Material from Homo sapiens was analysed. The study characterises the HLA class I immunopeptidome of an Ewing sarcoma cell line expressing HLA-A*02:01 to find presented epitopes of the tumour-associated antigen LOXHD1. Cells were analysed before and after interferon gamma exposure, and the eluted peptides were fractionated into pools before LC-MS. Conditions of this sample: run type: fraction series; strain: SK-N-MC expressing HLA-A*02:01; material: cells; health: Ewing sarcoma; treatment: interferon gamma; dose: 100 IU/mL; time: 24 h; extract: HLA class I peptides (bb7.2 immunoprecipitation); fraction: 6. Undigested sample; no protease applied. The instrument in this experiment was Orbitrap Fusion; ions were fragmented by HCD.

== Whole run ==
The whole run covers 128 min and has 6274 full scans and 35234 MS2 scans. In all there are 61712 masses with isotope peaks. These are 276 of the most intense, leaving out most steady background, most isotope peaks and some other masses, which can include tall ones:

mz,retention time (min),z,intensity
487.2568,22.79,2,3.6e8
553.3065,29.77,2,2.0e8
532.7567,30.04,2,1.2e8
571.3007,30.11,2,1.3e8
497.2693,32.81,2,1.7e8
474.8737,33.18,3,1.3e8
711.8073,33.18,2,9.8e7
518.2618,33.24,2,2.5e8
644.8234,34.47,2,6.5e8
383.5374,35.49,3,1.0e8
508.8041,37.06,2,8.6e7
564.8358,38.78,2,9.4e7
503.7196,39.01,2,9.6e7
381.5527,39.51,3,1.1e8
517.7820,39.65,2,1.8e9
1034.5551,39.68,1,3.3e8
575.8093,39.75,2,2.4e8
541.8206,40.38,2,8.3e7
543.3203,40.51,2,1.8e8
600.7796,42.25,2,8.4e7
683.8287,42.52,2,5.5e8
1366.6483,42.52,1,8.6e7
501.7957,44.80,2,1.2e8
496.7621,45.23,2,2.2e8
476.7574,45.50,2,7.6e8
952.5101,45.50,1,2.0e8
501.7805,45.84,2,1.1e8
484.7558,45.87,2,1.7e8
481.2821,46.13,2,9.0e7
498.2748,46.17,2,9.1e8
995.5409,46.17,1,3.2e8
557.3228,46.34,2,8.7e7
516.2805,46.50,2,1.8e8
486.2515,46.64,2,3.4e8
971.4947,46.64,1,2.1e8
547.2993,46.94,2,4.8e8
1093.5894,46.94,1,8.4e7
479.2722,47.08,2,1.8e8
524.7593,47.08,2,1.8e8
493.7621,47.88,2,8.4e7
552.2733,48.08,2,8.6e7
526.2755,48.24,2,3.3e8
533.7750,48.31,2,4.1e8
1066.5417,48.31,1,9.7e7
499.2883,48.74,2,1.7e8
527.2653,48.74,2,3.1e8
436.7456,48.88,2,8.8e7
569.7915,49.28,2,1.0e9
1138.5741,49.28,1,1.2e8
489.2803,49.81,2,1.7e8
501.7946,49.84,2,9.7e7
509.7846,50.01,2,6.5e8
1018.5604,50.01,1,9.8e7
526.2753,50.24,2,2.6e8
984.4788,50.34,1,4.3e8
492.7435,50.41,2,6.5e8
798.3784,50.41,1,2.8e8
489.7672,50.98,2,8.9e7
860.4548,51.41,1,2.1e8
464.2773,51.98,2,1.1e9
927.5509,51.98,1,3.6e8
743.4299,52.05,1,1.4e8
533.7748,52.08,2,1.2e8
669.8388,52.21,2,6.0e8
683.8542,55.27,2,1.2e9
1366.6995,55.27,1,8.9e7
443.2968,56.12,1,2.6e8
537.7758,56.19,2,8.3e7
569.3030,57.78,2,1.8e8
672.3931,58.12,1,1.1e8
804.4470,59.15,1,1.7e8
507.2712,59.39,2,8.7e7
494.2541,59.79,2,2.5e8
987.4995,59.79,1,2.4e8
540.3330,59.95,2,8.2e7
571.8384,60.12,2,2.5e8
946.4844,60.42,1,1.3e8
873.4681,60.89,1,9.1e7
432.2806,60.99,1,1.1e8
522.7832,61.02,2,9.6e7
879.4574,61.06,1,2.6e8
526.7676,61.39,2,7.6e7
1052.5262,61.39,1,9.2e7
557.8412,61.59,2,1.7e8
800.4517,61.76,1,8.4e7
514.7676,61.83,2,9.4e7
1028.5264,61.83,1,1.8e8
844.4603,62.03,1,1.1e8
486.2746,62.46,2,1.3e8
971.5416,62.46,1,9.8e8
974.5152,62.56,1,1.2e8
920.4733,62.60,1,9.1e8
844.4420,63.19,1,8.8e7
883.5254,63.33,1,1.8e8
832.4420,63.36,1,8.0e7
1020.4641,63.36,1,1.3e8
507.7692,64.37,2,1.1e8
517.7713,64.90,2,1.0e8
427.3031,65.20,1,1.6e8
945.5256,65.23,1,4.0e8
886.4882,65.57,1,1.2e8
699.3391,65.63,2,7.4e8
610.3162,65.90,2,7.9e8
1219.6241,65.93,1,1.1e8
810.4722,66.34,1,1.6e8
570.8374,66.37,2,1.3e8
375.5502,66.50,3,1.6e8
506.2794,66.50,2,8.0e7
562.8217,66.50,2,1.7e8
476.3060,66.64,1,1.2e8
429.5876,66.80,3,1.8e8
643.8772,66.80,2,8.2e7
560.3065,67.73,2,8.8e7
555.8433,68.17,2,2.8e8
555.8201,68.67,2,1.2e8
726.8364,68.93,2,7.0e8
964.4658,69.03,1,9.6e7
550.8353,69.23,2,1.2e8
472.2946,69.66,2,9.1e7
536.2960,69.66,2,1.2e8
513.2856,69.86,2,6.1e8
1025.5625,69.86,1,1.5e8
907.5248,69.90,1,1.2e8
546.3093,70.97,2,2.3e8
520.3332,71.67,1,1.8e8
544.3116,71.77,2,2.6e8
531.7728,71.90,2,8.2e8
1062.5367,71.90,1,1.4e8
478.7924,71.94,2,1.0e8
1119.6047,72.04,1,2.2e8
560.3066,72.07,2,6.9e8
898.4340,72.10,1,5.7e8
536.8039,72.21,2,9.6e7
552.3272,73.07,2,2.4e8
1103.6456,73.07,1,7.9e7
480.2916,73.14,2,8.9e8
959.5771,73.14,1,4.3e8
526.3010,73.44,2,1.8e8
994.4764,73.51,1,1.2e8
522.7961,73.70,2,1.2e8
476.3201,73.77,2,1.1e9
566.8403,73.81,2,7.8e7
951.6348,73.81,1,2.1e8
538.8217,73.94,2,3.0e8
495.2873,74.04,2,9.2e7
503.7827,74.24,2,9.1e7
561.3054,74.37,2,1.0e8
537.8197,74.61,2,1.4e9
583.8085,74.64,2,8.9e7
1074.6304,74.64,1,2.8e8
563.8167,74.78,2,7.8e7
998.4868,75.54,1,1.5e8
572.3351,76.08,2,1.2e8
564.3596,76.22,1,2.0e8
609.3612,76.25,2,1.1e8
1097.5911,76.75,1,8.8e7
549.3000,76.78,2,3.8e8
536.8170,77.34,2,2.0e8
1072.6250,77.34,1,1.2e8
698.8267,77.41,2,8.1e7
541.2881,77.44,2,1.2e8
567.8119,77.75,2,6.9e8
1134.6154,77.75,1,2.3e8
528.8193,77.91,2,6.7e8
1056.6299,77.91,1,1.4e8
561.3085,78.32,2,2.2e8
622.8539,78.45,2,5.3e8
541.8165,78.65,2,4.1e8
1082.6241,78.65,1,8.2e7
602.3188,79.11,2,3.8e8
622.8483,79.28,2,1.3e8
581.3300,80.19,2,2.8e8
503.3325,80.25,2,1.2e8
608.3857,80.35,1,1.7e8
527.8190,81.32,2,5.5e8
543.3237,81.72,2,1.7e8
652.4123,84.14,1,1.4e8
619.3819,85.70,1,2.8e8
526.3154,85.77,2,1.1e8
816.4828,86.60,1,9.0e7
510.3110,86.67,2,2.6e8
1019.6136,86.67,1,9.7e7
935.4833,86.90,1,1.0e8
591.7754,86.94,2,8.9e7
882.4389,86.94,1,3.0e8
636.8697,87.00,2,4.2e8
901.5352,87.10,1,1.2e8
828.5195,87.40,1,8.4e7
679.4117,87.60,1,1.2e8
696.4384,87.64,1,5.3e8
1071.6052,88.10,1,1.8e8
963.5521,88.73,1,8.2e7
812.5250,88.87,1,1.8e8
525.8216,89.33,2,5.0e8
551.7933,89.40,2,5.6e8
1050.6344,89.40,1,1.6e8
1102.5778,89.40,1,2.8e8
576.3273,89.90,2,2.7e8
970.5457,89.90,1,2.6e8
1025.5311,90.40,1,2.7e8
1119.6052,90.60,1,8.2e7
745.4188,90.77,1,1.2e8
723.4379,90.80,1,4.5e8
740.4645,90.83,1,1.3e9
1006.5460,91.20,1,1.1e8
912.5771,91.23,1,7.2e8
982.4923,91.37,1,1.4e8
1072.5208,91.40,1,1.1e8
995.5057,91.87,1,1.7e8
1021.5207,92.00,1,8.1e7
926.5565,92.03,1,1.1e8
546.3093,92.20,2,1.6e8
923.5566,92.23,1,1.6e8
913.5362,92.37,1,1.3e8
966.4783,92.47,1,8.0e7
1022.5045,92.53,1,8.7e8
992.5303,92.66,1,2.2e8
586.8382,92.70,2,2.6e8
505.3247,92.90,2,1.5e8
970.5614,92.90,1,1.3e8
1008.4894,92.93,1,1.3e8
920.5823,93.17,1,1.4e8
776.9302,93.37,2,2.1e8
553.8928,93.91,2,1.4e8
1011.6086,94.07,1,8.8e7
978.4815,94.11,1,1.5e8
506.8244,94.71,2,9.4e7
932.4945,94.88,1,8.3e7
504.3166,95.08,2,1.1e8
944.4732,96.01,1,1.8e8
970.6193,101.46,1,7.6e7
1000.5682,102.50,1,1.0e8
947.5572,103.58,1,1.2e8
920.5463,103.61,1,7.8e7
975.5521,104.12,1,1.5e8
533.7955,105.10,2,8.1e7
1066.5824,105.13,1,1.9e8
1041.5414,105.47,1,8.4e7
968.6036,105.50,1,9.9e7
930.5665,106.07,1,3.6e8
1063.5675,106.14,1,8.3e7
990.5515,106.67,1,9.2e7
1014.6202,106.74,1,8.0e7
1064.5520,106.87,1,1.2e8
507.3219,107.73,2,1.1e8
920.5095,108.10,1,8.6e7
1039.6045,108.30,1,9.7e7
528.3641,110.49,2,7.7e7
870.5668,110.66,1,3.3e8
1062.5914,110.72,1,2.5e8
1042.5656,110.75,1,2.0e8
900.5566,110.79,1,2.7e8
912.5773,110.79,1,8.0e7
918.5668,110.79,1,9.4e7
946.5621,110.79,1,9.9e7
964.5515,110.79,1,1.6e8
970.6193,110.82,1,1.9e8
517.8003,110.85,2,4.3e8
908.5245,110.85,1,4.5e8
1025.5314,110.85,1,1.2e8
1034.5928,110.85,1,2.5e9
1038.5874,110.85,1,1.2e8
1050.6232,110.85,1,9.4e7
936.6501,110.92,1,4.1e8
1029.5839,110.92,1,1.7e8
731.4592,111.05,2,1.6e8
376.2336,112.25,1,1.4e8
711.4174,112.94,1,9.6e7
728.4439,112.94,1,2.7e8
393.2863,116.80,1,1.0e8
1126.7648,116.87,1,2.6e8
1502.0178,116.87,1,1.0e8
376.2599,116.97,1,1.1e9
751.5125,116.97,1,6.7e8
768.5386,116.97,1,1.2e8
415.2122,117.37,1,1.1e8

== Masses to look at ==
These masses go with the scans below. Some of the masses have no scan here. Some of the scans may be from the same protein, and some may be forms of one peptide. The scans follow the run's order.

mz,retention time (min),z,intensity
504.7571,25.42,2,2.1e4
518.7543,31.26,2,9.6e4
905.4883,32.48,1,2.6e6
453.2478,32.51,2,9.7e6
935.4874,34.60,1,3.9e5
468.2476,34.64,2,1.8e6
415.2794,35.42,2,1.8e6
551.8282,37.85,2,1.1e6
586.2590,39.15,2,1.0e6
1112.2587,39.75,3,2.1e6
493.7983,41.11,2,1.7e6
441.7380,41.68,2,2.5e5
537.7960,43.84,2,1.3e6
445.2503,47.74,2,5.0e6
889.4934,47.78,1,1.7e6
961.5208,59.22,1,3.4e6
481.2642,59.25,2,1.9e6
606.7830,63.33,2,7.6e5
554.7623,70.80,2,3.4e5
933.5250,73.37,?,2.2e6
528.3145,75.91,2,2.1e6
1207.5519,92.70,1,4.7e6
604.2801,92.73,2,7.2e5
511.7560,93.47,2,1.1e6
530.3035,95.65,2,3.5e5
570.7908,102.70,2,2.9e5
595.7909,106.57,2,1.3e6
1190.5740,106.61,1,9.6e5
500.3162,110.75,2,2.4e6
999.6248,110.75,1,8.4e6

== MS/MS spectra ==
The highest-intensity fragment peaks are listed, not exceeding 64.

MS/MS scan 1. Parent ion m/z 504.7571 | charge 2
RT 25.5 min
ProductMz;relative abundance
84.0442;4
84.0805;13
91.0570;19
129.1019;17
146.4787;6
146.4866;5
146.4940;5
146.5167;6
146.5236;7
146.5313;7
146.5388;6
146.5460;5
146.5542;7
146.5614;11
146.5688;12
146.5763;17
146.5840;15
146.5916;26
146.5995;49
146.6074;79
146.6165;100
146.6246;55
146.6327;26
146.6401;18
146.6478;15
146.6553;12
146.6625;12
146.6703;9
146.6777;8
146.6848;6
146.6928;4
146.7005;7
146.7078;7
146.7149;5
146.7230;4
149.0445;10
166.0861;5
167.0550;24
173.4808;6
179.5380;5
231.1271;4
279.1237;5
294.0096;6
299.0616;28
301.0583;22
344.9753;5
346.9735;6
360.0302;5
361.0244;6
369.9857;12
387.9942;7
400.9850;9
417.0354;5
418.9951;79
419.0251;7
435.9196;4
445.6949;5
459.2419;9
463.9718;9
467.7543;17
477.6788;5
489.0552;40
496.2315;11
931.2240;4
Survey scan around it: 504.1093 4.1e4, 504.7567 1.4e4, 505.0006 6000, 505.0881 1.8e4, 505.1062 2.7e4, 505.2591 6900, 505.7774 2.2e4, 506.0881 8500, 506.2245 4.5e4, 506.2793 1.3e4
What it could be: none found

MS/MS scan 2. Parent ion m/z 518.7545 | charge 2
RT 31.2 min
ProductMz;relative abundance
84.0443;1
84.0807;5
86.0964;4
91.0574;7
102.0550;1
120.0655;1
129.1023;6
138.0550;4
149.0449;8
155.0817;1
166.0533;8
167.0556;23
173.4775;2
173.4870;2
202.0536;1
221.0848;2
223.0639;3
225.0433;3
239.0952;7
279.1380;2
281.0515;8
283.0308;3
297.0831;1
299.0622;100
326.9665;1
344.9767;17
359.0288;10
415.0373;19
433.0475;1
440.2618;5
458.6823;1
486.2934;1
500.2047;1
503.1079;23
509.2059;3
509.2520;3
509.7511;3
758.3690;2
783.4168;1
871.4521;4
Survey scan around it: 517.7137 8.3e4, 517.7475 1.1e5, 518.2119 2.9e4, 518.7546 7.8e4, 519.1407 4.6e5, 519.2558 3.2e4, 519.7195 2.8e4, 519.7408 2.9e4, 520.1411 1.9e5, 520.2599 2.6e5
What it could be:
1. KLDETGNLM[+15.9949] (prob. 0.90)
Protein: Spectrin alpha chain, non-erythrocytic 1 (SPTAN1, Q13813)
Fragment annotation:
166.0533  y1+
279.1380  y2+
758.3690  b7+
871.4521  b8+
509.7511  parent-H2O++
84.0443  imm. E-H2O
84.0807  imm. K-NH3
86.0964  imm. L/I
102.0550  imm. E

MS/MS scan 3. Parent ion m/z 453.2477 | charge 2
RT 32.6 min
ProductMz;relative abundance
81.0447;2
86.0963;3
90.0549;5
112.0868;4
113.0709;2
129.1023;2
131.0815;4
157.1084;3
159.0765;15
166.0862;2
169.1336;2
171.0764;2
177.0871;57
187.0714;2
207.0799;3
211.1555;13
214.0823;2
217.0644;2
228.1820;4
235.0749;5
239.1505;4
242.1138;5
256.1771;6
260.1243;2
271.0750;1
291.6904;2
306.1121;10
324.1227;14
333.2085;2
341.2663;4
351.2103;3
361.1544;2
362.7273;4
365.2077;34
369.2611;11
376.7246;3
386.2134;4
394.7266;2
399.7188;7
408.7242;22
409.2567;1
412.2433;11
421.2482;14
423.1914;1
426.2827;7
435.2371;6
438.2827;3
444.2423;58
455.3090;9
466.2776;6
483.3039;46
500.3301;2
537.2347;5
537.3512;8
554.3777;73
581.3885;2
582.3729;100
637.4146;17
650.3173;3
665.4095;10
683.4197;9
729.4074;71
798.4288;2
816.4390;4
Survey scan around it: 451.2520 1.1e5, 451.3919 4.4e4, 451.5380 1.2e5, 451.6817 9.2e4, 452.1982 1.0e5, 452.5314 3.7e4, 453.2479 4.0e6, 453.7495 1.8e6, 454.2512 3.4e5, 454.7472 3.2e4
What it could be:
1. RVLGGVM[+15.9949]SA (prob. 0.99)
Protein: Apolipoprotein L6 (APOL6, Q9BWW8)
Fragment annotation:
90.0549  y1+
177.0871  y2+
324.1227  y3+
423.1914  y4+
537.2347  y6+
650.3173  y7+
256.1771  b2+
369.2611  b3+
426.2827  b4+
483.3039  b5+
582.3729  b6+
291.6904  b6++
729.4074  b7+
365.2077  b7++
816.4390  b8+
408.7242  b8++
159.0765  y2-H2O+
260.1243  y3-CH4SO+
306.1121  y3-H2O+
239.1505  b2-NH3+
409.2567  b4-NH3+
466.2776  b5-NH3+
665.4095  b7-CH4SO+
798.4288  b8-H2O+
399.7188  b8-H2O++
228.1820  a2+
341.2663  a3+
455.3090  a5+
554.3777  a6+
421.2482  parent-CH4SO++
444.2423  parent-H2O++
207.0799  int. M[+15.9949]S-CO
217.0644  int. M[+15.9949]S-H2O
235.0749  int. M[+15.9949]S
361.1544  int. GGVM[+15.9949]
86.0963  imm. L/I
112.0868  imm. R-NH3

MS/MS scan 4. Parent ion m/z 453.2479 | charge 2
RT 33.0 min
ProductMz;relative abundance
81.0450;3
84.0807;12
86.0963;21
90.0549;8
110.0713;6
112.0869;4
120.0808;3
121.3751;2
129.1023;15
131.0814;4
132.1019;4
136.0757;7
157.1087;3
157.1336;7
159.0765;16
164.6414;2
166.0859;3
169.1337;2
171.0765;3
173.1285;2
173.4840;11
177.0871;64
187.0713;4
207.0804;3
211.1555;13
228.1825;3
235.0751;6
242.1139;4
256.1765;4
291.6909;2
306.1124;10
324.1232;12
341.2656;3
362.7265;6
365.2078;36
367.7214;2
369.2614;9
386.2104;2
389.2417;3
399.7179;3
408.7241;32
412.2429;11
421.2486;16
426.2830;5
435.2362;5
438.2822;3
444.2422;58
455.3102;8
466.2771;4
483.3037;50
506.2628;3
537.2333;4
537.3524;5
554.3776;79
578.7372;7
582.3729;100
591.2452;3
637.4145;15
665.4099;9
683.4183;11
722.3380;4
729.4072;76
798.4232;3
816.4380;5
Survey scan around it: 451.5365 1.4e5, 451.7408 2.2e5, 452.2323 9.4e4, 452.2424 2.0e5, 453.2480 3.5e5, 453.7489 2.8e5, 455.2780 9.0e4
Same precursor as scan 3 and at about the same time. Recurring here: scan 3's b7+, b7++, b8+, b8++, y1+, y2+, y3+ and y6+.
What it could be:
1. RVLGGVM[+15.9949]SA (prob. 0.99)
Protein: Apolipoprotein L6 (APOL6, Q9BWW8)
Fragment annotation:
90.0549  y1+
177.0871  y2+
324.1232  y3+
537.2333  y6+
256.1765  b2+
369.2614  b3+
426.2830  b4+
483.3037  b5+
582.3729  b6+
291.6909  b6++
729.4072  b7+
365.2078  b7++
816.4380  b8+
408.7241  b8++
159.0765  y2-H2O+
306.1124  y3-H2O+
466.2771  b5-NH3+
665.4099  b7-CH4SO+
798.4232  b8-H2O+
399.7179  b8-H2O++
228.1825  a2+
341.2656  a3+
455.3102  a5+
554.3776  a6+
421.2486  parent-CH4SO++
444.2422  parent-H2O++
207.0804  int. M[+15.9949]S-CO
235.0751  int. M[+15.9949]S
86.0963  imm. L/I
112.0869  imm. R-NH3

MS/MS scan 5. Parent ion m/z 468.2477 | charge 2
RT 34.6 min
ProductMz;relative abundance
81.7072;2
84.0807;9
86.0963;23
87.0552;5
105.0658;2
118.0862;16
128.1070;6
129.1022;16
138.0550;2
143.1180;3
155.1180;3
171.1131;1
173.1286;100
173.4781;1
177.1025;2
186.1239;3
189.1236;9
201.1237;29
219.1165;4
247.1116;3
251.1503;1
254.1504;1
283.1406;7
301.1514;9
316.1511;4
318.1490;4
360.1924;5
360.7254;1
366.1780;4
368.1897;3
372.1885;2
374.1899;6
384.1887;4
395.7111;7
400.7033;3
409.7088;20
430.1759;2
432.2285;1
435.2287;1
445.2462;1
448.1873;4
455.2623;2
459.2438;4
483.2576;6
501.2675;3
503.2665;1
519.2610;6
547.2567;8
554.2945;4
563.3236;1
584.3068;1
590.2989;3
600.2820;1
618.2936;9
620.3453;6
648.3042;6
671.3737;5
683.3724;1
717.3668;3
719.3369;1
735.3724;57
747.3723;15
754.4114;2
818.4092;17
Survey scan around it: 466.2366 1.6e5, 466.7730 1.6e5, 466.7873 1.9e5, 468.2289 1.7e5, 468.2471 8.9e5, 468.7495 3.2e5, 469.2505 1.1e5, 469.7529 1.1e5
What it could be:
1. SIDGKM[+15.9949]VAV (prob. 0.99)
Protein: RNA-binding protein 6 (RBM6, P78332)
Fragment annotation:
118.0862  y1+
189.1236  y2+
435.2287  y4+
563.3236  y5+
620.3453  y6+
735.3724  y7+
368.1897  y7++
201.1237  b2+
316.1511  b3+
501.2675  b5+
648.3042  b6+
747.3723  b7+
374.1899  b7++
818.4092  b8+
409.7088  b8++
171.1131  y2-H2O+
671.3737  y7-CH4SO+
717.3668  y7-H2O+
483.2576  b5-H2O+
584.3068  b6-CH4SO+
683.3724  b7-CH4SO+
754.4114  b8-CH4SO+
400.7033  b8-H2O++
173.1286  a2+
459.2438  parent-H2O++
186.1239  int. GK
219.1165  int. M[+15.9949]V-CO
247.1116  int. M[+15.9949]V
301.1514  int. DGK
318.1490  int. M[+15.9949]VA
432.2285  int. GKM[+15.9949]V
448.1873  int. DGKM[+15.9949]
84.0807  imm. K-NH3
86.0963  imm. L/I

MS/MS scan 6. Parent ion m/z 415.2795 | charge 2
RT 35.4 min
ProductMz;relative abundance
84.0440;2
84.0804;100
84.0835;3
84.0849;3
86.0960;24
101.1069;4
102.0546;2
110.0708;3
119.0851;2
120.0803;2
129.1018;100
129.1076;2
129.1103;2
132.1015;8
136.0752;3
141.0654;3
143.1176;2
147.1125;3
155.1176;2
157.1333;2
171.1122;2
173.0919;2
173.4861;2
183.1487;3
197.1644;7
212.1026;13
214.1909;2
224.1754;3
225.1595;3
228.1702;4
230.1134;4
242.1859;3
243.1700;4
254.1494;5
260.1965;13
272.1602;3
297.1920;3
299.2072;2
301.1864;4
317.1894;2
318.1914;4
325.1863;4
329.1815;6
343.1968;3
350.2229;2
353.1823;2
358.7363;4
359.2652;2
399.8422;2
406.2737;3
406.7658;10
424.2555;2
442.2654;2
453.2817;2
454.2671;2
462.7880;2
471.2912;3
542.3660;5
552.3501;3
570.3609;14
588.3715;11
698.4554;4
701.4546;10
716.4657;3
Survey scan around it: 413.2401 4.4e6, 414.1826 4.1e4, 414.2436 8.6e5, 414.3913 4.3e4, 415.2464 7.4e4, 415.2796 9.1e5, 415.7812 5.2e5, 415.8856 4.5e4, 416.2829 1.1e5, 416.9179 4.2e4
What it could be:
1. KLGTAVKL (prob. 0.90)
2. KVDKVKI (prob. 0.05)
Different peptides fit this precursor.
Protein: Sex comb on midleg-like protein 1 (SCML1, Q9UN30)
Fragment annotation (first sequence):
132.1015  y1+
260.1965  y2+
359.2652  y3+
588.3715  y6+
701.4546  y7+
242.1859  b2+
299.2072  b3+
471.2912  b5+
570.3609  b6+
698.4554  b7+
243.1700  y2-NH3+
224.1754  b2-H2O+
225.1595  b2-NH3+
453.2817  b5-H2O+
454.2671  b5-NH3+
552.3501  b6-H2O+
101.1069  a1+
214.1909  a2+
542.3660  a6+
406.2737  parent-H2O++
406.7658  parent-NH3++
212.1026  int. GTA-H2O
230.1134  int. GTA
254.1494  int. LGT-H2O
272.1602  int. LGT
329.1815  int. GTAV
343.1968  int. LGTA
84.0804  imm. K-NH3
86.0960  imm. L/I

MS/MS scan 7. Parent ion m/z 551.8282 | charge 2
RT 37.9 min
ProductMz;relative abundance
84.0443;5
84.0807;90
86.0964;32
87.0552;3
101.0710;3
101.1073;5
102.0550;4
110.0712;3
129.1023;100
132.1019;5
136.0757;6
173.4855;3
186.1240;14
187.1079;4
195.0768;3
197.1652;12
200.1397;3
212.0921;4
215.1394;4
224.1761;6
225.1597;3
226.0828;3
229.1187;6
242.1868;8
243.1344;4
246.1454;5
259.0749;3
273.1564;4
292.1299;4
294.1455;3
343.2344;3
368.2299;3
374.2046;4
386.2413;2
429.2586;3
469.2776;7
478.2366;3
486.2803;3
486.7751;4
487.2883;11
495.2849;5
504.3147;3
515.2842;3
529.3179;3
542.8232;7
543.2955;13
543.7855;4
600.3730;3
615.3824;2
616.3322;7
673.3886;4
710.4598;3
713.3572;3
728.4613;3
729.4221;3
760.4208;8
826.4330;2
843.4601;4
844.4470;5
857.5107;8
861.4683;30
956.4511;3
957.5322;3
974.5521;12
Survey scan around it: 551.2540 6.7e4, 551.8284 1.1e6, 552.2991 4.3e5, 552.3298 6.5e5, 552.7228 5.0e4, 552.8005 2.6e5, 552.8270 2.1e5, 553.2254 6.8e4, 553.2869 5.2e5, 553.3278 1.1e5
What it could be:
1. KLTSGKLENL (prob. 0.99)
Protein: Probable ATP-dependent RNA helicase DDX52 (DDX52, Q9Y2R4)
Fragment annotation:
132.1019  y1+
246.1454  y2+
673.3886  y6+
760.4208  y7+
861.4683  y8+
974.5521  y9+
242.1868  b2+
343.2344  b3+
487.2883  b5+
615.3824  b6+
728.4613  b7+
857.5107  b8+
429.2586  b8++
486.2803  b9++
229.1187  y2-NH3+
843.4601  y8-H2O+
844.4470  y8-NH3+
957.5322  y9-NH3+
224.1761  b2-H2O+
225.1597  b2-NH3+
469.2776  b5-H2O+
710.4598  b7-H2O+
101.1073  a1+
542.8232  parent-H2O++
273.1564  int. SGK
374.2046  int. TSGK
386.2413  int. SGKL
84.0443  imm. E-H2O
84.0807  imm. K-NH3
86.0964  imm. L/I
87.0552  imm. N
102.0550  imm. E

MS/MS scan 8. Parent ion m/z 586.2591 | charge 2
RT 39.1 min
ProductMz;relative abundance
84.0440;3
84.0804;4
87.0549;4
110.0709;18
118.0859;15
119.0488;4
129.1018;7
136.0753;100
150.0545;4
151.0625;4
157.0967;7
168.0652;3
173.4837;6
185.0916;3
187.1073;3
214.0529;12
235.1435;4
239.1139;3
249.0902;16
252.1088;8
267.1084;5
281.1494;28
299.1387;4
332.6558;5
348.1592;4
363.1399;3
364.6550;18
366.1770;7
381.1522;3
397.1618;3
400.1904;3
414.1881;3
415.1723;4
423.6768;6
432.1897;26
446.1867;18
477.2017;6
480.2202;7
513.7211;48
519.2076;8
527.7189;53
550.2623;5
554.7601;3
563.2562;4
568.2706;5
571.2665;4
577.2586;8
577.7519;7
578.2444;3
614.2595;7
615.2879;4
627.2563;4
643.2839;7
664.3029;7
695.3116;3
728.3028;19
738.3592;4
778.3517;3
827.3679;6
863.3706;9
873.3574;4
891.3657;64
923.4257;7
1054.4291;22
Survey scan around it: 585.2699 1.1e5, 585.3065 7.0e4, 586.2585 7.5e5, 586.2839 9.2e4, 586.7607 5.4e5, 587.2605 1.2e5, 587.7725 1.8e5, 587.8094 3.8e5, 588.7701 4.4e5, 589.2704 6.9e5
What it could be:
1. TM[+15.9949]VEHNYYV (prob. 0.99)
Protein: Discoidin, CUB and LCCL domain-containing protein 2 (DCBLD2, Q96PD2)
Fragment annotation:
118.0859  y1+
281.1494  y2+
695.3116  y5+
923.4257  y7+
249.0902  b2+
348.1592  b3+
477.2017  b4+
614.2595  b5+
728.3028  b6+
364.6550  b6++
891.3657  b7+
446.1867  b7++
1054.4291  b8+
527.7189  b8++
185.0916  b2-CH4SO+
550.2623  b5-CH4SO+
664.3029  b6-CH4SO+
827.3679  b7-CH4SO+
873.3574  b7-H2O+
519.2076  b8-NH3++
863.3706  a7+
239.1139  int. EH-CO
252.1088  int. HN
267.1084  int. EH
363.1399  int. EHN-H2O
366.1770  int. VEH
381.1522  int. EHN
415.1723  int. HNY
480.2202  int. VEHN
84.0440  imm. E-H2O
87.0549  imm. N
110.0709  imm. H
136.0753  imm. Y

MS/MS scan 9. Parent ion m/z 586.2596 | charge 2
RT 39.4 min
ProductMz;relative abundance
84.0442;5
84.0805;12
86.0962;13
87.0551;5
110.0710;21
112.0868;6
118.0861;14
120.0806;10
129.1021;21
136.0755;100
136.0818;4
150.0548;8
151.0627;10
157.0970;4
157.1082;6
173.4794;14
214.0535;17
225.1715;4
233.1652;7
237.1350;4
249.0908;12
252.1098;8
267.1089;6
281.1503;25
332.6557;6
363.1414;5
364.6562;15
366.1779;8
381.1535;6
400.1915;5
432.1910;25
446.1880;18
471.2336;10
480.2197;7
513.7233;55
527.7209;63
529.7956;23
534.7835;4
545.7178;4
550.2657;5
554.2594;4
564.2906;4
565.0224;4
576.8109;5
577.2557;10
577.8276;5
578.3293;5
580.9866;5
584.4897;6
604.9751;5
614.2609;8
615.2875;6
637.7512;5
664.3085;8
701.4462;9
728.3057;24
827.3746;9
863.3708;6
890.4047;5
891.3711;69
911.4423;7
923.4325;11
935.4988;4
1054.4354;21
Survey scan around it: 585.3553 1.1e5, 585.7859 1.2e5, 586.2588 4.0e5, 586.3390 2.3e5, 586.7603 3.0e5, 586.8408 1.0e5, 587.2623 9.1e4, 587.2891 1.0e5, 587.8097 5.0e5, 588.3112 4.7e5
Same precursor as scan 8 and at about the same time. Shared peaks include that scan's b6++, b7+, b7++, b8+, b8++, y1+, y2+ and y7+.
What it could be:
1. TM[+15.9949]VEHNYYV (prob. 0.99)
Protein: Discoidin, CUB and LCCL domain-containing protein 2 (DCBLD2, Q96PD2)
Fragment annotation:
118.0861  y1+
281.1503  y2+
923.4325  y7+
249.0908  b2+
614.2609  b5+
728.3057  b6+
364.6562  b6++
891.3711  b7+
446.1880  b7++
1054.4354  b8+
527.7209  b8++
550.2657  b5-CH4SO+
664.3085  b6-CH4SO+
827.3746  b7-CH4SO+
863.3708  a7+
554.2594  parent-CH4SO++
577.2557  parent-H2O++
252.1098  int. HN
267.1089  int. EH
363.1414  int. EHN-H2O
366.1779  int. VEH
381.1535  int. EHN
480.2197  int. VEHN
84.0442  imm. E-H2O
87.0551  imm. N
110.0710  imm. H
136.0755  imm. Y

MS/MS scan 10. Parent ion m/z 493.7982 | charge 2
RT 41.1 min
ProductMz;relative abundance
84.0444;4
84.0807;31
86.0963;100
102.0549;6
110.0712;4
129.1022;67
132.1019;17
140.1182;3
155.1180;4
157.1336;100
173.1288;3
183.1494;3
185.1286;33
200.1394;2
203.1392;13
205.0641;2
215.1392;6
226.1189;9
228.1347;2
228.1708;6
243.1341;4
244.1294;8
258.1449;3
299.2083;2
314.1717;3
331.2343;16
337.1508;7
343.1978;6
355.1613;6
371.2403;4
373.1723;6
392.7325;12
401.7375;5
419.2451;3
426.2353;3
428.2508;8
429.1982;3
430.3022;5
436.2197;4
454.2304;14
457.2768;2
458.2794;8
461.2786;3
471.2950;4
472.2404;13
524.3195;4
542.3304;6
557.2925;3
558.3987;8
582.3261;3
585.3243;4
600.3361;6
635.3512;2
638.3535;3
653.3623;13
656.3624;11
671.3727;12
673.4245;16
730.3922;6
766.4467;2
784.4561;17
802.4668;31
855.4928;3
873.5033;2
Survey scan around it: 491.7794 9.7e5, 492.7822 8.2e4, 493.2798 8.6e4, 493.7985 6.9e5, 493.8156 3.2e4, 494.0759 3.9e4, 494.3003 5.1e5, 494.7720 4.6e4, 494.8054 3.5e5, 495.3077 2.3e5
What it could be:
1. ALEDKVKAL (prob. 0.99)
Protein: Spectrin alpha chain, non-erythrocytic 1 (SPTAN1, Q13813)
Fragment annotation:
132.1019  y1+
203.1392  y2+
331.2343  y3+
430.3022  y4+
558.3987  y5+
673.4245  y6+
802.4668  y7+
401.7375  y7++
458.2794  y8++
185.1286  b2+
314.1717  b3+
429.1982  b4+
557.2925  b5+
656.3624  b6+
784.4561  b7+
392.7325  b7++
855.4928  b8+
428.2508  b8++
638.3535  b6-H2O+
766.4467  b7-H2O+
419.2451  b8-H2O++
157.1336  a2+
200.1394  int. KA
215.1392  int. LE-CO
228.1708  int. KV
243.1341  int. LE
244.1294  int. DK
299.2083  int. VKA
343.1978  int. DKV
355.1613  int. EDK-H2O
373.1723  int. EDK
471.2950  int. DKVK
472.2404  int. EDKV
84.0444  imm. E-H2O
84.0807  imm. K-NH3
86.0963  imm. L/I
102.0549  imm. E

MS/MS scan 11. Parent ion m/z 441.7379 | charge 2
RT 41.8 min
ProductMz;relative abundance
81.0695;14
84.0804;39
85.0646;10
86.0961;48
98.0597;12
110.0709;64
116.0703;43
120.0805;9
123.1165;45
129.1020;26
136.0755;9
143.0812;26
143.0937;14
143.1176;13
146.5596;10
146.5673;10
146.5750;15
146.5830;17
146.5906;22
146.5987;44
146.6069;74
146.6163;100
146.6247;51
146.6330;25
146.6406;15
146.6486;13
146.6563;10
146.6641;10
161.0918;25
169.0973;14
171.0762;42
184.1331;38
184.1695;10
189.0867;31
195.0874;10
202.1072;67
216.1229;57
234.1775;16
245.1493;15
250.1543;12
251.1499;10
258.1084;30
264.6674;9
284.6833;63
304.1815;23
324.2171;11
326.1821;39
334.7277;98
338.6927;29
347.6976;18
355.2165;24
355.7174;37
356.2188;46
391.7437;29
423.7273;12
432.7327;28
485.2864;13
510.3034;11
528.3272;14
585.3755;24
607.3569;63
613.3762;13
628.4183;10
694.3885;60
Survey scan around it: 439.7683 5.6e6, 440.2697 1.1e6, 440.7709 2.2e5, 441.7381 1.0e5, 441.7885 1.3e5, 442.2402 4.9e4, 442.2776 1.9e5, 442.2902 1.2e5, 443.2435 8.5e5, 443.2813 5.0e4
What it could be:
1. STSPALHGL (prob. 0.98)
Protein: E3 ubiquitin-protein ligase MSL2 (MSL2, Q9HCI7)
Fragment annotation:
326.1821  y3+
510.3034  y5+
607.3569  y6+
304.1815  y6++
694.3885  y7+
347.6976  y7++
189.0867  b2+
338.6927  y7-H2O++
171.0762  b2-H2O+
258.1084  b3-H2O+
161.0918  a2+
432.7327  parent-H2O++
86.0961  imm. L/I
110.0709  imm. H

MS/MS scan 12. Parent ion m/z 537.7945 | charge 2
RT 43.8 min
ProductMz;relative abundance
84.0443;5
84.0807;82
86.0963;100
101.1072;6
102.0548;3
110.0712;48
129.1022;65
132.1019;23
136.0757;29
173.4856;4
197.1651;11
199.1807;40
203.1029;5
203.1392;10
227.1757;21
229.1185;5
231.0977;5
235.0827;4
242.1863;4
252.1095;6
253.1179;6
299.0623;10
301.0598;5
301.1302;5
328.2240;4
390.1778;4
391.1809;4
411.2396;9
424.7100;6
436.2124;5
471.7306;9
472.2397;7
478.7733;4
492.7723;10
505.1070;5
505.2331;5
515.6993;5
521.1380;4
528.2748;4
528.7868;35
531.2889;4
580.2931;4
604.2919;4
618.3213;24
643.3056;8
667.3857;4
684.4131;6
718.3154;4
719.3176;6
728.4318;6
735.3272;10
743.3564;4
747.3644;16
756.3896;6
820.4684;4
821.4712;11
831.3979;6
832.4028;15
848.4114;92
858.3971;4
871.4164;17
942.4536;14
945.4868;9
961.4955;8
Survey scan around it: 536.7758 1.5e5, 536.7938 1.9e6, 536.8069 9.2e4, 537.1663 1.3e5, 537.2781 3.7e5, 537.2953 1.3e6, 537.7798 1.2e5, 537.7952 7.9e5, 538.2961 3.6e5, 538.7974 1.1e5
What it could be:
1. LLTESNERL (prob. 0.99)
Protein: Liprin-alpha-2 (PPFIA2, O75334)
Fragment annotation:
132.1019  y1+
531.2889  y4+
618.3213  y5+
747.3644  y6+
848.4114  y7+
424.7100  y7++
961.4955  y8+
227.1757  b2+
328.2240  b3+
199.1807  a2+
528.7868  parent-H2O++
203.1029  int. TE-CO
231.0977  int. TE
84.0443  imm. E-H2O
86.0963  imm. L/I
102.0548  imm. E
Likely also present: KLIDVNHYA/2 at m/z 536.79, with b2+ 242.1863, y2+ 253.1179, y3+ 390.1778, y6+ 718.3154, b7+ 820.4684, y7+ 831.3979

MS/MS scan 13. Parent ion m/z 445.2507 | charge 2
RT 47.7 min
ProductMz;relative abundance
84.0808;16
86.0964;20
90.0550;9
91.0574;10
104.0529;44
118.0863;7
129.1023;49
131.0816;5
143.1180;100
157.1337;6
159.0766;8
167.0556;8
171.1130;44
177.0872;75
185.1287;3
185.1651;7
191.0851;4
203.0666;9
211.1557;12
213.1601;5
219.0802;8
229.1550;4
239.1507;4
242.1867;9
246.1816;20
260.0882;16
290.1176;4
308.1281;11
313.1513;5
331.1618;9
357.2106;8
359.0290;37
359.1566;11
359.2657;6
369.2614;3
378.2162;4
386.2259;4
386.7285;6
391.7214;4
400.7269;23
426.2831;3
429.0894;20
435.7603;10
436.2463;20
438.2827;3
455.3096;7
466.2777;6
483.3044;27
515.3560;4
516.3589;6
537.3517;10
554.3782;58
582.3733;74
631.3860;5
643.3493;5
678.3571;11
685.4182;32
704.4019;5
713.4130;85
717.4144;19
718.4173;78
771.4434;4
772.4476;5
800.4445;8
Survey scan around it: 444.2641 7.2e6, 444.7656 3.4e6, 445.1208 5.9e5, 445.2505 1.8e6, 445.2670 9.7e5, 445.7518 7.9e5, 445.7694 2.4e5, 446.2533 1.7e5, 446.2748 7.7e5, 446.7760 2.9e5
Compared with scan 3, this peptide measures about 15.99 Da lighter. Shared peaks include that scan's b3+, b4+, b5+, b6+, y1+ and y2+. Moved by the same mass, divided by the ion's charge: scan 3's b7+ to 713.4130, b7++ to 357.2106, b8+ to 800.4445, b8++ to 400.7269, y3+ to 308.1281.
What it could be:
1. RVLGGVMSA (prob. 0.99)
Protein: Apolipoprotein L6 (APOL6, Q9BWW8)
Fragment annotation:
90.0550  y1+
177.0872  y2+
308.1281  y3+
369.2614  b3+
426.2831  b4+
483.3044  b5+
582.3733  b6+
713.4130  b7+
357.2106  b7++
800.4445  b8+
400.7269  b8++
159.0766  y2-H2O+
290.1176  y3-H2O+
239.1507  b2-NH3+
466.2777  b5-NH3+
391.7214  b8-H2O++
455.3096  a5+
554.3782  a6+
685.4182  a7+
772.4476  a8+
436.2463  parent-H2O++
86.0964  imm. L/I
104.0529  imm. M

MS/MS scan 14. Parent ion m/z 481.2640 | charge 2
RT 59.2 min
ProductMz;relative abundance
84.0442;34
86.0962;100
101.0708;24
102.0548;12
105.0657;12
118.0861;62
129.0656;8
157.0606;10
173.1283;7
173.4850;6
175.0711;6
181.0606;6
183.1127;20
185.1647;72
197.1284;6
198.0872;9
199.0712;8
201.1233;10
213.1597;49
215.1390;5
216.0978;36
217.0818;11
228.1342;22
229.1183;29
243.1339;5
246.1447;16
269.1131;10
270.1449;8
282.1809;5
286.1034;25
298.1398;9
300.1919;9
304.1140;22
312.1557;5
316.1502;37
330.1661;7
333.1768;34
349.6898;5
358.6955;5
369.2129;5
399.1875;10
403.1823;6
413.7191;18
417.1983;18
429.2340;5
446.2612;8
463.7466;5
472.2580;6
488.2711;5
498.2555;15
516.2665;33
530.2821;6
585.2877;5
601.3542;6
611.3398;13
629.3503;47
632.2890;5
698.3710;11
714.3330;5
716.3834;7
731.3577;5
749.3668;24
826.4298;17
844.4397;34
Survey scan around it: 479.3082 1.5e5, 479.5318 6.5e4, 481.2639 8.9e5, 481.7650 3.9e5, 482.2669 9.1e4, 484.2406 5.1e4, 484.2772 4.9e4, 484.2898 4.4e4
What it could be:
1. VLSSEISQV (prob. 0.99)
Protein: Acyl-coenzyme A thioesterase 11 (ACOT11, Q8WXI4)
Fragment annotation:
118.0861  y1+
246.1447  y2+
333.1768  y3+
446.2612  y4+
749.3668  y7+
213.1597  b2+
300.1919  b3+
516.2665  b5+
629.3503  b6+
716.3834  b7+
844.4397  b8+
228.1342  y2-H2O+
229.1183  y2-NH3+
316.1502  y3-NH3+
429.2340  y4-NH3+
731.3577  y7-H2O+
282.1809  b3-H2O+
369.2129  b4-H2O+
498.2555  b5-H2O+
611.3398  b6-H2O+
698.3710  b7-H2O+
826.4298  b8-H2O+
185.1647  a2+
488.2711  a5+
601.3542  a6+
472.2580  parent-H2O++
157.0606  int. SS-H2O
173.1283  int. LS-CO
175.0711  int. SS
183.1127  int. LS-H2O
198.0872  int. SQ-H2O
199.0712  int. SE-H2O
201.1233  int. LS
215.1390  int. EI-CO
216.0978  int. SQ
217.0818  int. SE
243.1339  int. EI
286.1034  int. SSE-H2O
304.1140  int. SSE
312.1557  int. SEI-H2O
330.1661  int. SEI
417.1983  int. LSSE
84.0442  imm. E-H2O
86.0962  imm. L/I
101.0708  imm. Q
102.0548  imm. E

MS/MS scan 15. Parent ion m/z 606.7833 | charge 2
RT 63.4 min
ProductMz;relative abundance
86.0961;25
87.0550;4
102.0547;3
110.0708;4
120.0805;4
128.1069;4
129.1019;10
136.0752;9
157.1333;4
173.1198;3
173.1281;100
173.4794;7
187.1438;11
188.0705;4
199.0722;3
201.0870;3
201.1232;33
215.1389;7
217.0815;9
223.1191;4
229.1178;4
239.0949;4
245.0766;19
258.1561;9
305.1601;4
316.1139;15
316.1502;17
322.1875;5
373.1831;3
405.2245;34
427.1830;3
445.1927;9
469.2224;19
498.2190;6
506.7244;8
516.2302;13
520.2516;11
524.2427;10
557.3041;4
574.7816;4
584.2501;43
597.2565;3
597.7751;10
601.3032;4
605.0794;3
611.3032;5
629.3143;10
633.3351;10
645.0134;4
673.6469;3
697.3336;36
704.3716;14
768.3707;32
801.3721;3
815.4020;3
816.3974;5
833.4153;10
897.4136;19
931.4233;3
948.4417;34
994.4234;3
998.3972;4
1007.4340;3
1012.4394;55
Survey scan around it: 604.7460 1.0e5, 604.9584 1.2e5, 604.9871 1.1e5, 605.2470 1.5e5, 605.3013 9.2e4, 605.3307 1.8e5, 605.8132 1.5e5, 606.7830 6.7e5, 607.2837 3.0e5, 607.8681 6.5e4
What it could be:
1. SLDEAIDM[+15.9949]RF (prob. 0.99)
Protein: E3 ubiquitin-protein ligase MSL2 (MSL2, Q9HCI7)
Fragment annotation:
322.1875  y2+
469.2224  y3+
584.2501  y4+
697.3336  y5+
768.3707  y6+
897.4136  y7+
1012.4394  y8+
506.7244  y8++
201.1232  b2+
316.1502  b3+
445.1927  b4+
516.2302  b5+
629.3143  b6+
524.2427  b9++
305.1601  y2-NH3+
405.2245  y3-CH4SO+
520.2516  y4-CH4SO+
633.3351  y5-CH4SO+
704.3716  y6-CH4SO+
833.4153  y7-CH4SO+
948.4417  y8-CH4SO+
994.4234  y8-H2O+
427.1830  b4-H2O+
498.2190  b5-H2O+
611.3032  b6-H2O+
173.1281  a2+
574.7816  parent-CH4SO++
597.7751  parent-H2O++
201.0870  int. EA
217.0815  int. DE-CO
229.1178  int. LD
245.0766  int. DE
316.1139  int. DEA
86.0961  imm. L/I
102.0547  imm. E
120.0805  imm. F

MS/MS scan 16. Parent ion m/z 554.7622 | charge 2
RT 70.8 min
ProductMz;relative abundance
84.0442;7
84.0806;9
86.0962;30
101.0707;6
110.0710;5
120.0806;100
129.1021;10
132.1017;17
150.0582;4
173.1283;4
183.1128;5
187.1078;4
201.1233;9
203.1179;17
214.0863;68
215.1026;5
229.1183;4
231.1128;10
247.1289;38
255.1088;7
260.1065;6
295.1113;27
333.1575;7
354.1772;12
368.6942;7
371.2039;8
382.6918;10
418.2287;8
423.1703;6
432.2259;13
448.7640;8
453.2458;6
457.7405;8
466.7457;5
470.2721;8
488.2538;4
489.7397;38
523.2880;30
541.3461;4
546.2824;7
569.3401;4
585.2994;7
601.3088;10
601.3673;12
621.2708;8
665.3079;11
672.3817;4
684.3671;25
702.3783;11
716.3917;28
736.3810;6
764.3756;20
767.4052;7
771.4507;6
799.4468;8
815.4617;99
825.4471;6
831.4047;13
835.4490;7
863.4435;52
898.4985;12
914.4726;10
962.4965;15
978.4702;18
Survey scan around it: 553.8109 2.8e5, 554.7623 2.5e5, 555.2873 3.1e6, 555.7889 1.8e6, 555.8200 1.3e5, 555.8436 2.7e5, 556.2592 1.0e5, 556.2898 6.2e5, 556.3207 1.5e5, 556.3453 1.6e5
What it could be:
1. FQM[+15.9949]PTPIQM (prob. 0.95)
Protein: Probable ATP-dependent RNA helicase DDX52 (DDX52, Q9Y2R4)
Fragment annotation:
150.0582  y1+
488.2538  y4+
423.1703  b3+
621.2708  b5+
831.4047  b7+
260.1065  y2-H2O+
767.4052  b7-CH4SO+
84.0442  imm. Q-NH3
86.0962  imm. L/I
101.0707  imm. Q
120.0806  imm. F
Likely also present: FM[+15.9949]VDRVVDL/2 at m/z 555.29, with y1+ 132.1017, y2+ 247.1289, b2+ 295.1113, y5+ 601.3673, b5+ 665.3079, y6+ 716.3917, b6+ 764.3756, y7+ 815.4617, b7+ 863.4435, y8+ 962.4965, b8+ 978.4702

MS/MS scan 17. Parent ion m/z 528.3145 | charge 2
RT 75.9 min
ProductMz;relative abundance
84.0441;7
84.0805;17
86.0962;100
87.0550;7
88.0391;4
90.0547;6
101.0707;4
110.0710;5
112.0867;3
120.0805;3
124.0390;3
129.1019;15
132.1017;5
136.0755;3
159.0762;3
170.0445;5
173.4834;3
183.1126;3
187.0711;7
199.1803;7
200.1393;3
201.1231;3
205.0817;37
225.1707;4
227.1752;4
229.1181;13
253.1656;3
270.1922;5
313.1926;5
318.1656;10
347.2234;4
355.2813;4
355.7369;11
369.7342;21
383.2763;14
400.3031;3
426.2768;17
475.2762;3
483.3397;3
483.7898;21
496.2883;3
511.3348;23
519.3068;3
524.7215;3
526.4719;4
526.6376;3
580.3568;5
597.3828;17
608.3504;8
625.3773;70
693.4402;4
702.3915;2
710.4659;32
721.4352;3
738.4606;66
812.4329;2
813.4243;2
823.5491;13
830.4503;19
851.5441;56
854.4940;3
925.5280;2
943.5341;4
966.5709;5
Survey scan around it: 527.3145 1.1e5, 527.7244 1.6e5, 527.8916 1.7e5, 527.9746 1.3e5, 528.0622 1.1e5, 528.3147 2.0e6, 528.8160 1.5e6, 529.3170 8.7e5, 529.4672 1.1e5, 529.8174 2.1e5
What it could be:
1. RLLQNILDA (prob. 0.99)
Protein: Probable ATP-dependent RNA helicase DDX52 (DDX52, Q9Y2R4)
Fragment annotation:
90.0547  y1+
205.0817  y2+
318.1656  y3+
270.1922  b2+
383.2763  b3+
511.3348  b4+
625.3773  b5+
313.1926  b5++
738.4606  b6+
369.7342  b6++
851.5441  b7+
426.2768  b7++
966.5709  b8+
483.7898  b8++
187.0711  y2-H2O+
253.1656  b2-NH3+
608.3504  b5-NH3+
721.4352  b6-NH3+
475.2762  b8-NH3++
355.2813  a3+
483.3397  a4+
597.3828  a5+
710.4659  a6+
823.5491  a7+
519.3068  parent-H2O++
199.1803  int. LL-CO
201.1231  int. LD-CO
227.1752  int. LL
229.1181  int. LD
84.0441  imm. Q-NH3
86.0962  imm. L/I
87.0550  imm. N
88.0391  imm. D
101.0707  imm. Q
112.0867  imm. R-NH3

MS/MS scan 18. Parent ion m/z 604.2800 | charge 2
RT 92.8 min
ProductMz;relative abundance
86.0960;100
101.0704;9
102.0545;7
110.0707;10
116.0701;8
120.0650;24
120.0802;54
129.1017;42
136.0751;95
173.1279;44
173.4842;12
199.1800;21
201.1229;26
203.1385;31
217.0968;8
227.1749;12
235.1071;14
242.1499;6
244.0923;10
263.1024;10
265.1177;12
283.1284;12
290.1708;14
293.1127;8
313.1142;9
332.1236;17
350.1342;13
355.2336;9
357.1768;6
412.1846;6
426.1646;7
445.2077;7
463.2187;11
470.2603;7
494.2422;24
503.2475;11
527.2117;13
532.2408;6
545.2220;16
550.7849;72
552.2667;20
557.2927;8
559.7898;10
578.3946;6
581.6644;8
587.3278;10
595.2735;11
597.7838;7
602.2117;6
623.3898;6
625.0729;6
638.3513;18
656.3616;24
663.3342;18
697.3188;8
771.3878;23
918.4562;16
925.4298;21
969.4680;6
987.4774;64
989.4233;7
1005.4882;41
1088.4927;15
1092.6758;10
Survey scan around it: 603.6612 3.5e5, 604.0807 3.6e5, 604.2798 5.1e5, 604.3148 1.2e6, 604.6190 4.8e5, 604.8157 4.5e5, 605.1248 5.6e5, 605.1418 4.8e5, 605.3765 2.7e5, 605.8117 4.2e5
What it could be:
1. SLYEGIDFYT (prob. 0.90)
Protein: Heat shock cognate 71 kDa protein (HSPA8, P11142) (or a close relative)
Fragment annotation:
120.0650  y1+
283.1284  y2+
545.2220  y4+
201.1229  b2+
663.3342  b6+
925.4298  b8+
1088.4927  b9+
102.0545  y1-H2O+
265.1177  y2-H2O+
412.1846  y3-H2O+
527.2117  y4-H2O+
697.3188  y6-H2O+
989.4233  y8-H2O+
532.2408  b5-H2O+
173.1279  a2+
595.2735  parent-H2O++
235.1071  int. DF-CO
263.1024  int. DF
293.1127  int. YE
332.1236  int. YEG-H2O
350.1342  int. YEG
426.1646  int. DFY
463.2187  int. LYEG
86.0960  imm. L/I
120.0802  imm. F
136.0751  imm. Y

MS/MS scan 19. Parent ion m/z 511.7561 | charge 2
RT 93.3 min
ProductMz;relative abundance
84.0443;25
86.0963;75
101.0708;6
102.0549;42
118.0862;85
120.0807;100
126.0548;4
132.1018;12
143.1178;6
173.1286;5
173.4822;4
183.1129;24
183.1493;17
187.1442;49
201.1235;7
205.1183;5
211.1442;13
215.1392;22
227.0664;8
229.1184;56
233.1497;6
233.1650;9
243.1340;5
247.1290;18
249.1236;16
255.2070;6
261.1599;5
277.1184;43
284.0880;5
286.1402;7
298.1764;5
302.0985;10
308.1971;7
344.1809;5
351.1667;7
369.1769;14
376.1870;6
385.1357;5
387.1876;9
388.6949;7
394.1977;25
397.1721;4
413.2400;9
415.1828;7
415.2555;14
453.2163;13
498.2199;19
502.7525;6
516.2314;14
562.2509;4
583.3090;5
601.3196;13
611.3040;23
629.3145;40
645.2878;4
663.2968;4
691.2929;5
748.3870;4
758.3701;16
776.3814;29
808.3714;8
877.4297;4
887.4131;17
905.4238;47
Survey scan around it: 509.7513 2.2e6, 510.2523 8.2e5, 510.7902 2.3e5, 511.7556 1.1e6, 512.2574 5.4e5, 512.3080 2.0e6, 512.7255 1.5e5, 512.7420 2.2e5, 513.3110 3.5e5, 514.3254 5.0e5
What it could be:
1. TIEDGIFEV (prob. 0.99)
Protein: Heat shock cognate 71 kDa protein (HSPA8, P11142) (or a close relative)
Fragment annotation:
118.0862  y1+
247.1290  y2+
394.1977  y3+
808.3714  y7+
215.1392  b2+
344.1809  b3+
516.2314  b5+
629.3145  b6+
776.3814  b7+
905.4238  b8+
229.1184  y2-H2O+
376.1870  y3-H2O+
498.2199  b5-H2O+
611.3040  b6-H2O+
758.3701  b7-H2O+
887.4131  b8-H2O+
187.1442  a2+
601.3196  a6+
748.3870  a7+
877.4297  a8+
502.7525  parent-H2O++
233.1650  int. IF-CO
243.1340  int. IE
249.1236  int. FE-CO
261.1599  int. IF
277.1184  int. FE
284.0880  int. EDG-H2O
286.1402  int. DGI
302.0985  int. EDG
415.1828  int. IEDG
84.0443  imm. E-H2O
86.0963  imm. L/I
102.0549  imm. E
120.0807  imm. F

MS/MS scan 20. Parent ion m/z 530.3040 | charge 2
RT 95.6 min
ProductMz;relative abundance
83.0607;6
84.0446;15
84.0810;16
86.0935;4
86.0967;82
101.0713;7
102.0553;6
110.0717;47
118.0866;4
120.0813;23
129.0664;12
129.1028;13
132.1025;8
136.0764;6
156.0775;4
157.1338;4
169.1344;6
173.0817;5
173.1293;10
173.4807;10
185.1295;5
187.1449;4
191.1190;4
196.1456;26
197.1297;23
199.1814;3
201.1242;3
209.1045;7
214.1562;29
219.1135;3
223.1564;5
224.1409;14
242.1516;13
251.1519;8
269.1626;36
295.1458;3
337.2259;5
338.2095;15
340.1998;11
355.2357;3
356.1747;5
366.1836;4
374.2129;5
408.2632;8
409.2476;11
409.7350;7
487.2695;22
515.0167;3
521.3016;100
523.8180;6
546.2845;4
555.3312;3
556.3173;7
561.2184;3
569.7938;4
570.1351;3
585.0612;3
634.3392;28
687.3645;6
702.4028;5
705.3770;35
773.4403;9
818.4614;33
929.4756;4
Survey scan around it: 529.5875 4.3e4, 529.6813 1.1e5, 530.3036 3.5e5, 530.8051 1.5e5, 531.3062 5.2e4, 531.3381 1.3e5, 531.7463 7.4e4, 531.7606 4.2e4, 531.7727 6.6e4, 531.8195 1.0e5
What it could be:
1. QIIAFFAHL (prob. 0.99)
Protein: E1A-binding protein p400 (EP400, Q96L91)
Fragment annotation:
132.1025  y1+
269.1626  y2+
340.1998  y3+
487.2695  y4+
634.3392  y5+
705.3770  y6+
818.4614  y7+
409.7350  y7++
242.1516  b2+
355.2357  b3+
251.1519  y2-H2O+
224.1409  b2-H2O+
337.2259  b3-H2O+
338.2095  b3-NH3+
408.2632  b4-H2O+
409.2476  b4-NH3+
555.3312  b5-H2O+
556.3173  b5-NH3+
702.4028  b6-H2O+
773.4403  b7-H2O+
101.0713  a1+
214.1562  a2+
521.3016  parent-H2O++
157.1338  int. IA-CO
185.1295  int. IA
191.1190  int. AF-CO
209.1045  int. AH
219.1135  int. AF
295.1458  int. FF
356.1747  int. FAH
366.1836  int. AFF
84.0446  imm. Q-NH3
86.0967  imm. L/I
110.0717  imm. H
120.0813  imm. F

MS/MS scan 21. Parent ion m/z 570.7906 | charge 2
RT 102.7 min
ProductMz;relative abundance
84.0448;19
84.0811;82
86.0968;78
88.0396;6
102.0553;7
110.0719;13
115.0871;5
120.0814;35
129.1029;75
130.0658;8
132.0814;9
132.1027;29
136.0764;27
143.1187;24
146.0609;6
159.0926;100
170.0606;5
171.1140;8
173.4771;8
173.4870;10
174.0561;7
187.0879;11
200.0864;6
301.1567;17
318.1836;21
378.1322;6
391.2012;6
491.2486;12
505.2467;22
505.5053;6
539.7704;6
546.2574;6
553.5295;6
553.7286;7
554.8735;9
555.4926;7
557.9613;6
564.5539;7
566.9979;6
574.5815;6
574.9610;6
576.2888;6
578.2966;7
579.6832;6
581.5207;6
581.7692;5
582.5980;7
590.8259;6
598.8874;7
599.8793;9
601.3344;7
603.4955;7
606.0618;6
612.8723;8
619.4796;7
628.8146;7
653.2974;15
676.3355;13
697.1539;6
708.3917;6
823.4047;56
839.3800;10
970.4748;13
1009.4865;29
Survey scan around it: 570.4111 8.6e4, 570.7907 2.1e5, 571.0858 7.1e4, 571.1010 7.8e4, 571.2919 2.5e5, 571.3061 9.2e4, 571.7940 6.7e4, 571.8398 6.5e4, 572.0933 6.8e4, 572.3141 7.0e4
What it could be:
1. GIKDFDFWL (prob. 0.75)
Protein: Spectrin alpha chain, non-erythrocytic 1 (SPTAN1, Q13813), if the peptide is right
Fragment annotation:
132.1027  y1+
318.1836  y2+
970.4748  y7+
171.1140  b2+
676.3355  b6+
823.4047  b7+
1009.4865  b8+
505.2467  b8++
143.1187  a2+
378.1322  int. DFD
391.2012  int. KDF
84.0811  imm. K-NH3
86.0968  imm. L/I
88.0396  imm. D
120.0814  imm. F
159.0926  imm. W

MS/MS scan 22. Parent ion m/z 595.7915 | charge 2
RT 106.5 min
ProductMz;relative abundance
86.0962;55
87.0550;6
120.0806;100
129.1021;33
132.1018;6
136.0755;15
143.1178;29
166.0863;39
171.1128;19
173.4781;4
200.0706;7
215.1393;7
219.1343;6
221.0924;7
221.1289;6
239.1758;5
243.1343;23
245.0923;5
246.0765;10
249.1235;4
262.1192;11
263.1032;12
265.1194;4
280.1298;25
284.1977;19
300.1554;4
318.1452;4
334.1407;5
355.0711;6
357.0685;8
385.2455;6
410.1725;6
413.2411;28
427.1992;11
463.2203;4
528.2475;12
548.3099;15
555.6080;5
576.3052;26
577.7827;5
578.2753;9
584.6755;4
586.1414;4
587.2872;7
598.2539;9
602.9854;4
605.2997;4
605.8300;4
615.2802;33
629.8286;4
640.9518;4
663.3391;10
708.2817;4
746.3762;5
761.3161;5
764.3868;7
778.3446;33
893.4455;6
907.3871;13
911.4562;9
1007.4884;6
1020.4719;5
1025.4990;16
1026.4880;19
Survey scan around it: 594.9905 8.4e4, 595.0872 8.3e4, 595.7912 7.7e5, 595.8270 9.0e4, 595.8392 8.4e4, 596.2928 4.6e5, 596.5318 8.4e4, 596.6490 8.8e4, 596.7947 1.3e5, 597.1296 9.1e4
What it could be:
1. GLLEYSTFNF (prob. 0.99)
Protein: Protein AF1q (MLLT11, Q13015)
Fragment annotation:
166.0863  y1+
280.1298  y2+
427.1992  y3+
528.2475  y4+
615.2802  y5+
778.3446  y6+
907.3871  y7+
1020.4719  y8+
171.1128  b2+
284.1977  b3+
413.2411  b4+
576.3052  b5+
663.3391  b6+
764.3868  b7+
911.4562  b8+
1025.4990  b9+
262.1192  y2-H2O+
263.1032  y2-NH3+
410.1725  y3-NH3+
598.2539  y5-NH3+
761.3161  y6-NH3+
746.3762  b7-H2O+
893.4455  b8-H2O+
1007.4884  b9-H2O+
143.1178  a2+
385.2455  a4+
548.3099  a5+
215.1393  int. LE-CO
221.1289  int. TF-CO
243.1343  int. LE
249.1235  int. TF
86.0962  imm. L/I
87.0550  imm. N
120.0806  imm. F
136.0755  imm. Y

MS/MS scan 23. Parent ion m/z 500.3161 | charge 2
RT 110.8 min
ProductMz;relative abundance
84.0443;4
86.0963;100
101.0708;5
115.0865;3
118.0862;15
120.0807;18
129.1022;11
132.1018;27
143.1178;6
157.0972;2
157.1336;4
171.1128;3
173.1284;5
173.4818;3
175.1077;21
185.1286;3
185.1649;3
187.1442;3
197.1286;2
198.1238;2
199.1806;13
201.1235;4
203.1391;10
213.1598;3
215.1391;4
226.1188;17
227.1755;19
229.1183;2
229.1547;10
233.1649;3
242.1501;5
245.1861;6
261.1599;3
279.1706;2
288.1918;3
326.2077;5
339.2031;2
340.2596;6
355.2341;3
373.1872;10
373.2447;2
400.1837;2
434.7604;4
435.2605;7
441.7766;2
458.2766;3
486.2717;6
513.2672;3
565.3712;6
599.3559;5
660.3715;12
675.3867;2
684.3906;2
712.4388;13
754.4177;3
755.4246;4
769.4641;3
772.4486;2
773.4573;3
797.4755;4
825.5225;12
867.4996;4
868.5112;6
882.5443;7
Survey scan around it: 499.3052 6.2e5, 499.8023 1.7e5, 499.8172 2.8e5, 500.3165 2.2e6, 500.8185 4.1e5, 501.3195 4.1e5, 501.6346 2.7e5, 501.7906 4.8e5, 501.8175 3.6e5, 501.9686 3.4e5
What it could be:
1. ILLPQFLGV (prob. 0.99)
Protein: Tetraspanin-15 (TSPAN15, O95858)
Fragment annotation:
118.0862  y1+
175.1077  y2+
288.1918  y3+
435.2605  y4+
660.3715  y6+
773.4573  y7+
227.1755  b2+
340.2596  b3+
565.3712  b5+
712.4388  b6+
825.5225  b7+
882.5443  b8+
157.0972  y2-H2O+
199.1806  a2+
143.1178  int. LG-CO
171.1128  int. LG
198.1238  int. PQ-CO
226.1188  int. PQ
233.1649  int. FL-CO
261.1599  int. FL
339.2031  int. LPQ
373.1872  int. PQF
486.2717  int. LPQF
84.0443  imm. Q-NH3
86.0963  imm. L/I
101.0708  imm. Q
120.0807  imm. F

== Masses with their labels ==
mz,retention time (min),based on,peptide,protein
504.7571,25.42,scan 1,not assigned,-
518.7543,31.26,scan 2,KLDETGNLM[+15.9949],SPTAN1
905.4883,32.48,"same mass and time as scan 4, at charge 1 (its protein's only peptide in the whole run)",RVLGGVM[+15.9949]SA,APOL6 (rests on one peptide)
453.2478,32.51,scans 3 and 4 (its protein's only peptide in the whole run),RVLGGVM[+15.9949]SA,APOL6 (rests on one peptide)
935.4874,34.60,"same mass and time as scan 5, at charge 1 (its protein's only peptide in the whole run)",SIDGKM[+15.9949]VAV,RBM6 (rests on one peptide)
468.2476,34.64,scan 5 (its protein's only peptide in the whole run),SIDGKM[+15.9949]VAV,RBM6 (rests on one peptide)
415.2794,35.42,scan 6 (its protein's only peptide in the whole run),KLGTAVKL,SCML1 (rests on one peptide)
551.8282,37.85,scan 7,KLTSGKLENL,DDX52
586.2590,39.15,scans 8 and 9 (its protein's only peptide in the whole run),TM[+15.9949]VEHNYYV,DCBLD2 (rests on one peptide)
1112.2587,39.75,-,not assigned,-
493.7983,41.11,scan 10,ALEDKVKAL,SPTAN1
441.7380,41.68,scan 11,STSPALHGL,MSL2
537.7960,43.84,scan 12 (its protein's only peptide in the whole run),LLTESNERL,PPFIA2 (rests on one peptide)
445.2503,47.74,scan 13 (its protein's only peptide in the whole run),RVLGGVMSA,APOL6 (rests on one peptide)
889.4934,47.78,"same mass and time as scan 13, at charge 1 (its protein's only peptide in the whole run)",RVLGGVMSA,APOL6 (rests on one peptide)
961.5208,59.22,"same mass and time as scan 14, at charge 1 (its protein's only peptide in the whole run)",VLSSEISQV,ACOT11 (rests on one peptide)
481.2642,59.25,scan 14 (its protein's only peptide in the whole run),VLSSEISQV,ACOT11 (rests on one peptide)
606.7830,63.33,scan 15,SLDEAIDM[+15.9949]RF,MSL2
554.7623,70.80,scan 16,FQM[+15.9949]PTPIQM,DDX52
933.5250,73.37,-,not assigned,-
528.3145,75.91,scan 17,RLLQNILDA,DDX52
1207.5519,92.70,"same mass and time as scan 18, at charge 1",SLYEGIDFYT,HSPA8 (or a close relative)
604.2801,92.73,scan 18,SLYEGIDFYT,HSPA8 (or a close relative)
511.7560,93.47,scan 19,TIEDGIFEV,HSPA8 (or a close relative)
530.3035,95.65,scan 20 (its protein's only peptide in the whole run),QIIAFFAHL,EP400 (rests on one peptide)
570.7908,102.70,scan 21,GIKDFDFWL (uncertain),"SPTAN1, if the peptide is right"
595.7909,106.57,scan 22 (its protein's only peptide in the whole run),GLLEYSTFNF,MLLT11 (rests on one peptide)
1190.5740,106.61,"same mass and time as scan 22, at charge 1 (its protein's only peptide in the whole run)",GLLEYSTFNF,MLLT11 (rests on one peptide)
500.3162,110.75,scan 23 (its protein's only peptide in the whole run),ILLPQFLGV,TSPAN15 (rests on one peptide)
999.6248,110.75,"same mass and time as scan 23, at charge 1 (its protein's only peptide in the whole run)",ILLPQFLGV,TSPAN15 (rests on one peptide)

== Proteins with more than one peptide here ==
- Scans 2 and 10: 2 peptides of Spectrin alpha chain, non-erythrocytic 1 (SPTAN1, Q13813). These scans cover residues 101-109 and 306-314 of its 2472 residues. Scan 21 may belong here too.
- Scans 7, 16 and 17: 3 peptides of Probable ATP-dependent RNA helicase DDX52 (DDX52, Q9Y2R4). These scans cover residues 126-135, 175-183 and 185-193 of its 599 residues.
- Scans 11 and 15: 2 peptides of E3 ubiquitin-protein ligase MSL2 (MSL2, Q9HCI7). These scans cover residues 318-326 and 566-575 of its 577 residues.
- Scans 18 and 19: 2 peptides of Heat shock cognate 71 kDa protein (HSPA8, P11142). These scans cover residues 211-219 and 286-295 of its 646 residues. Each could also come from a close relative.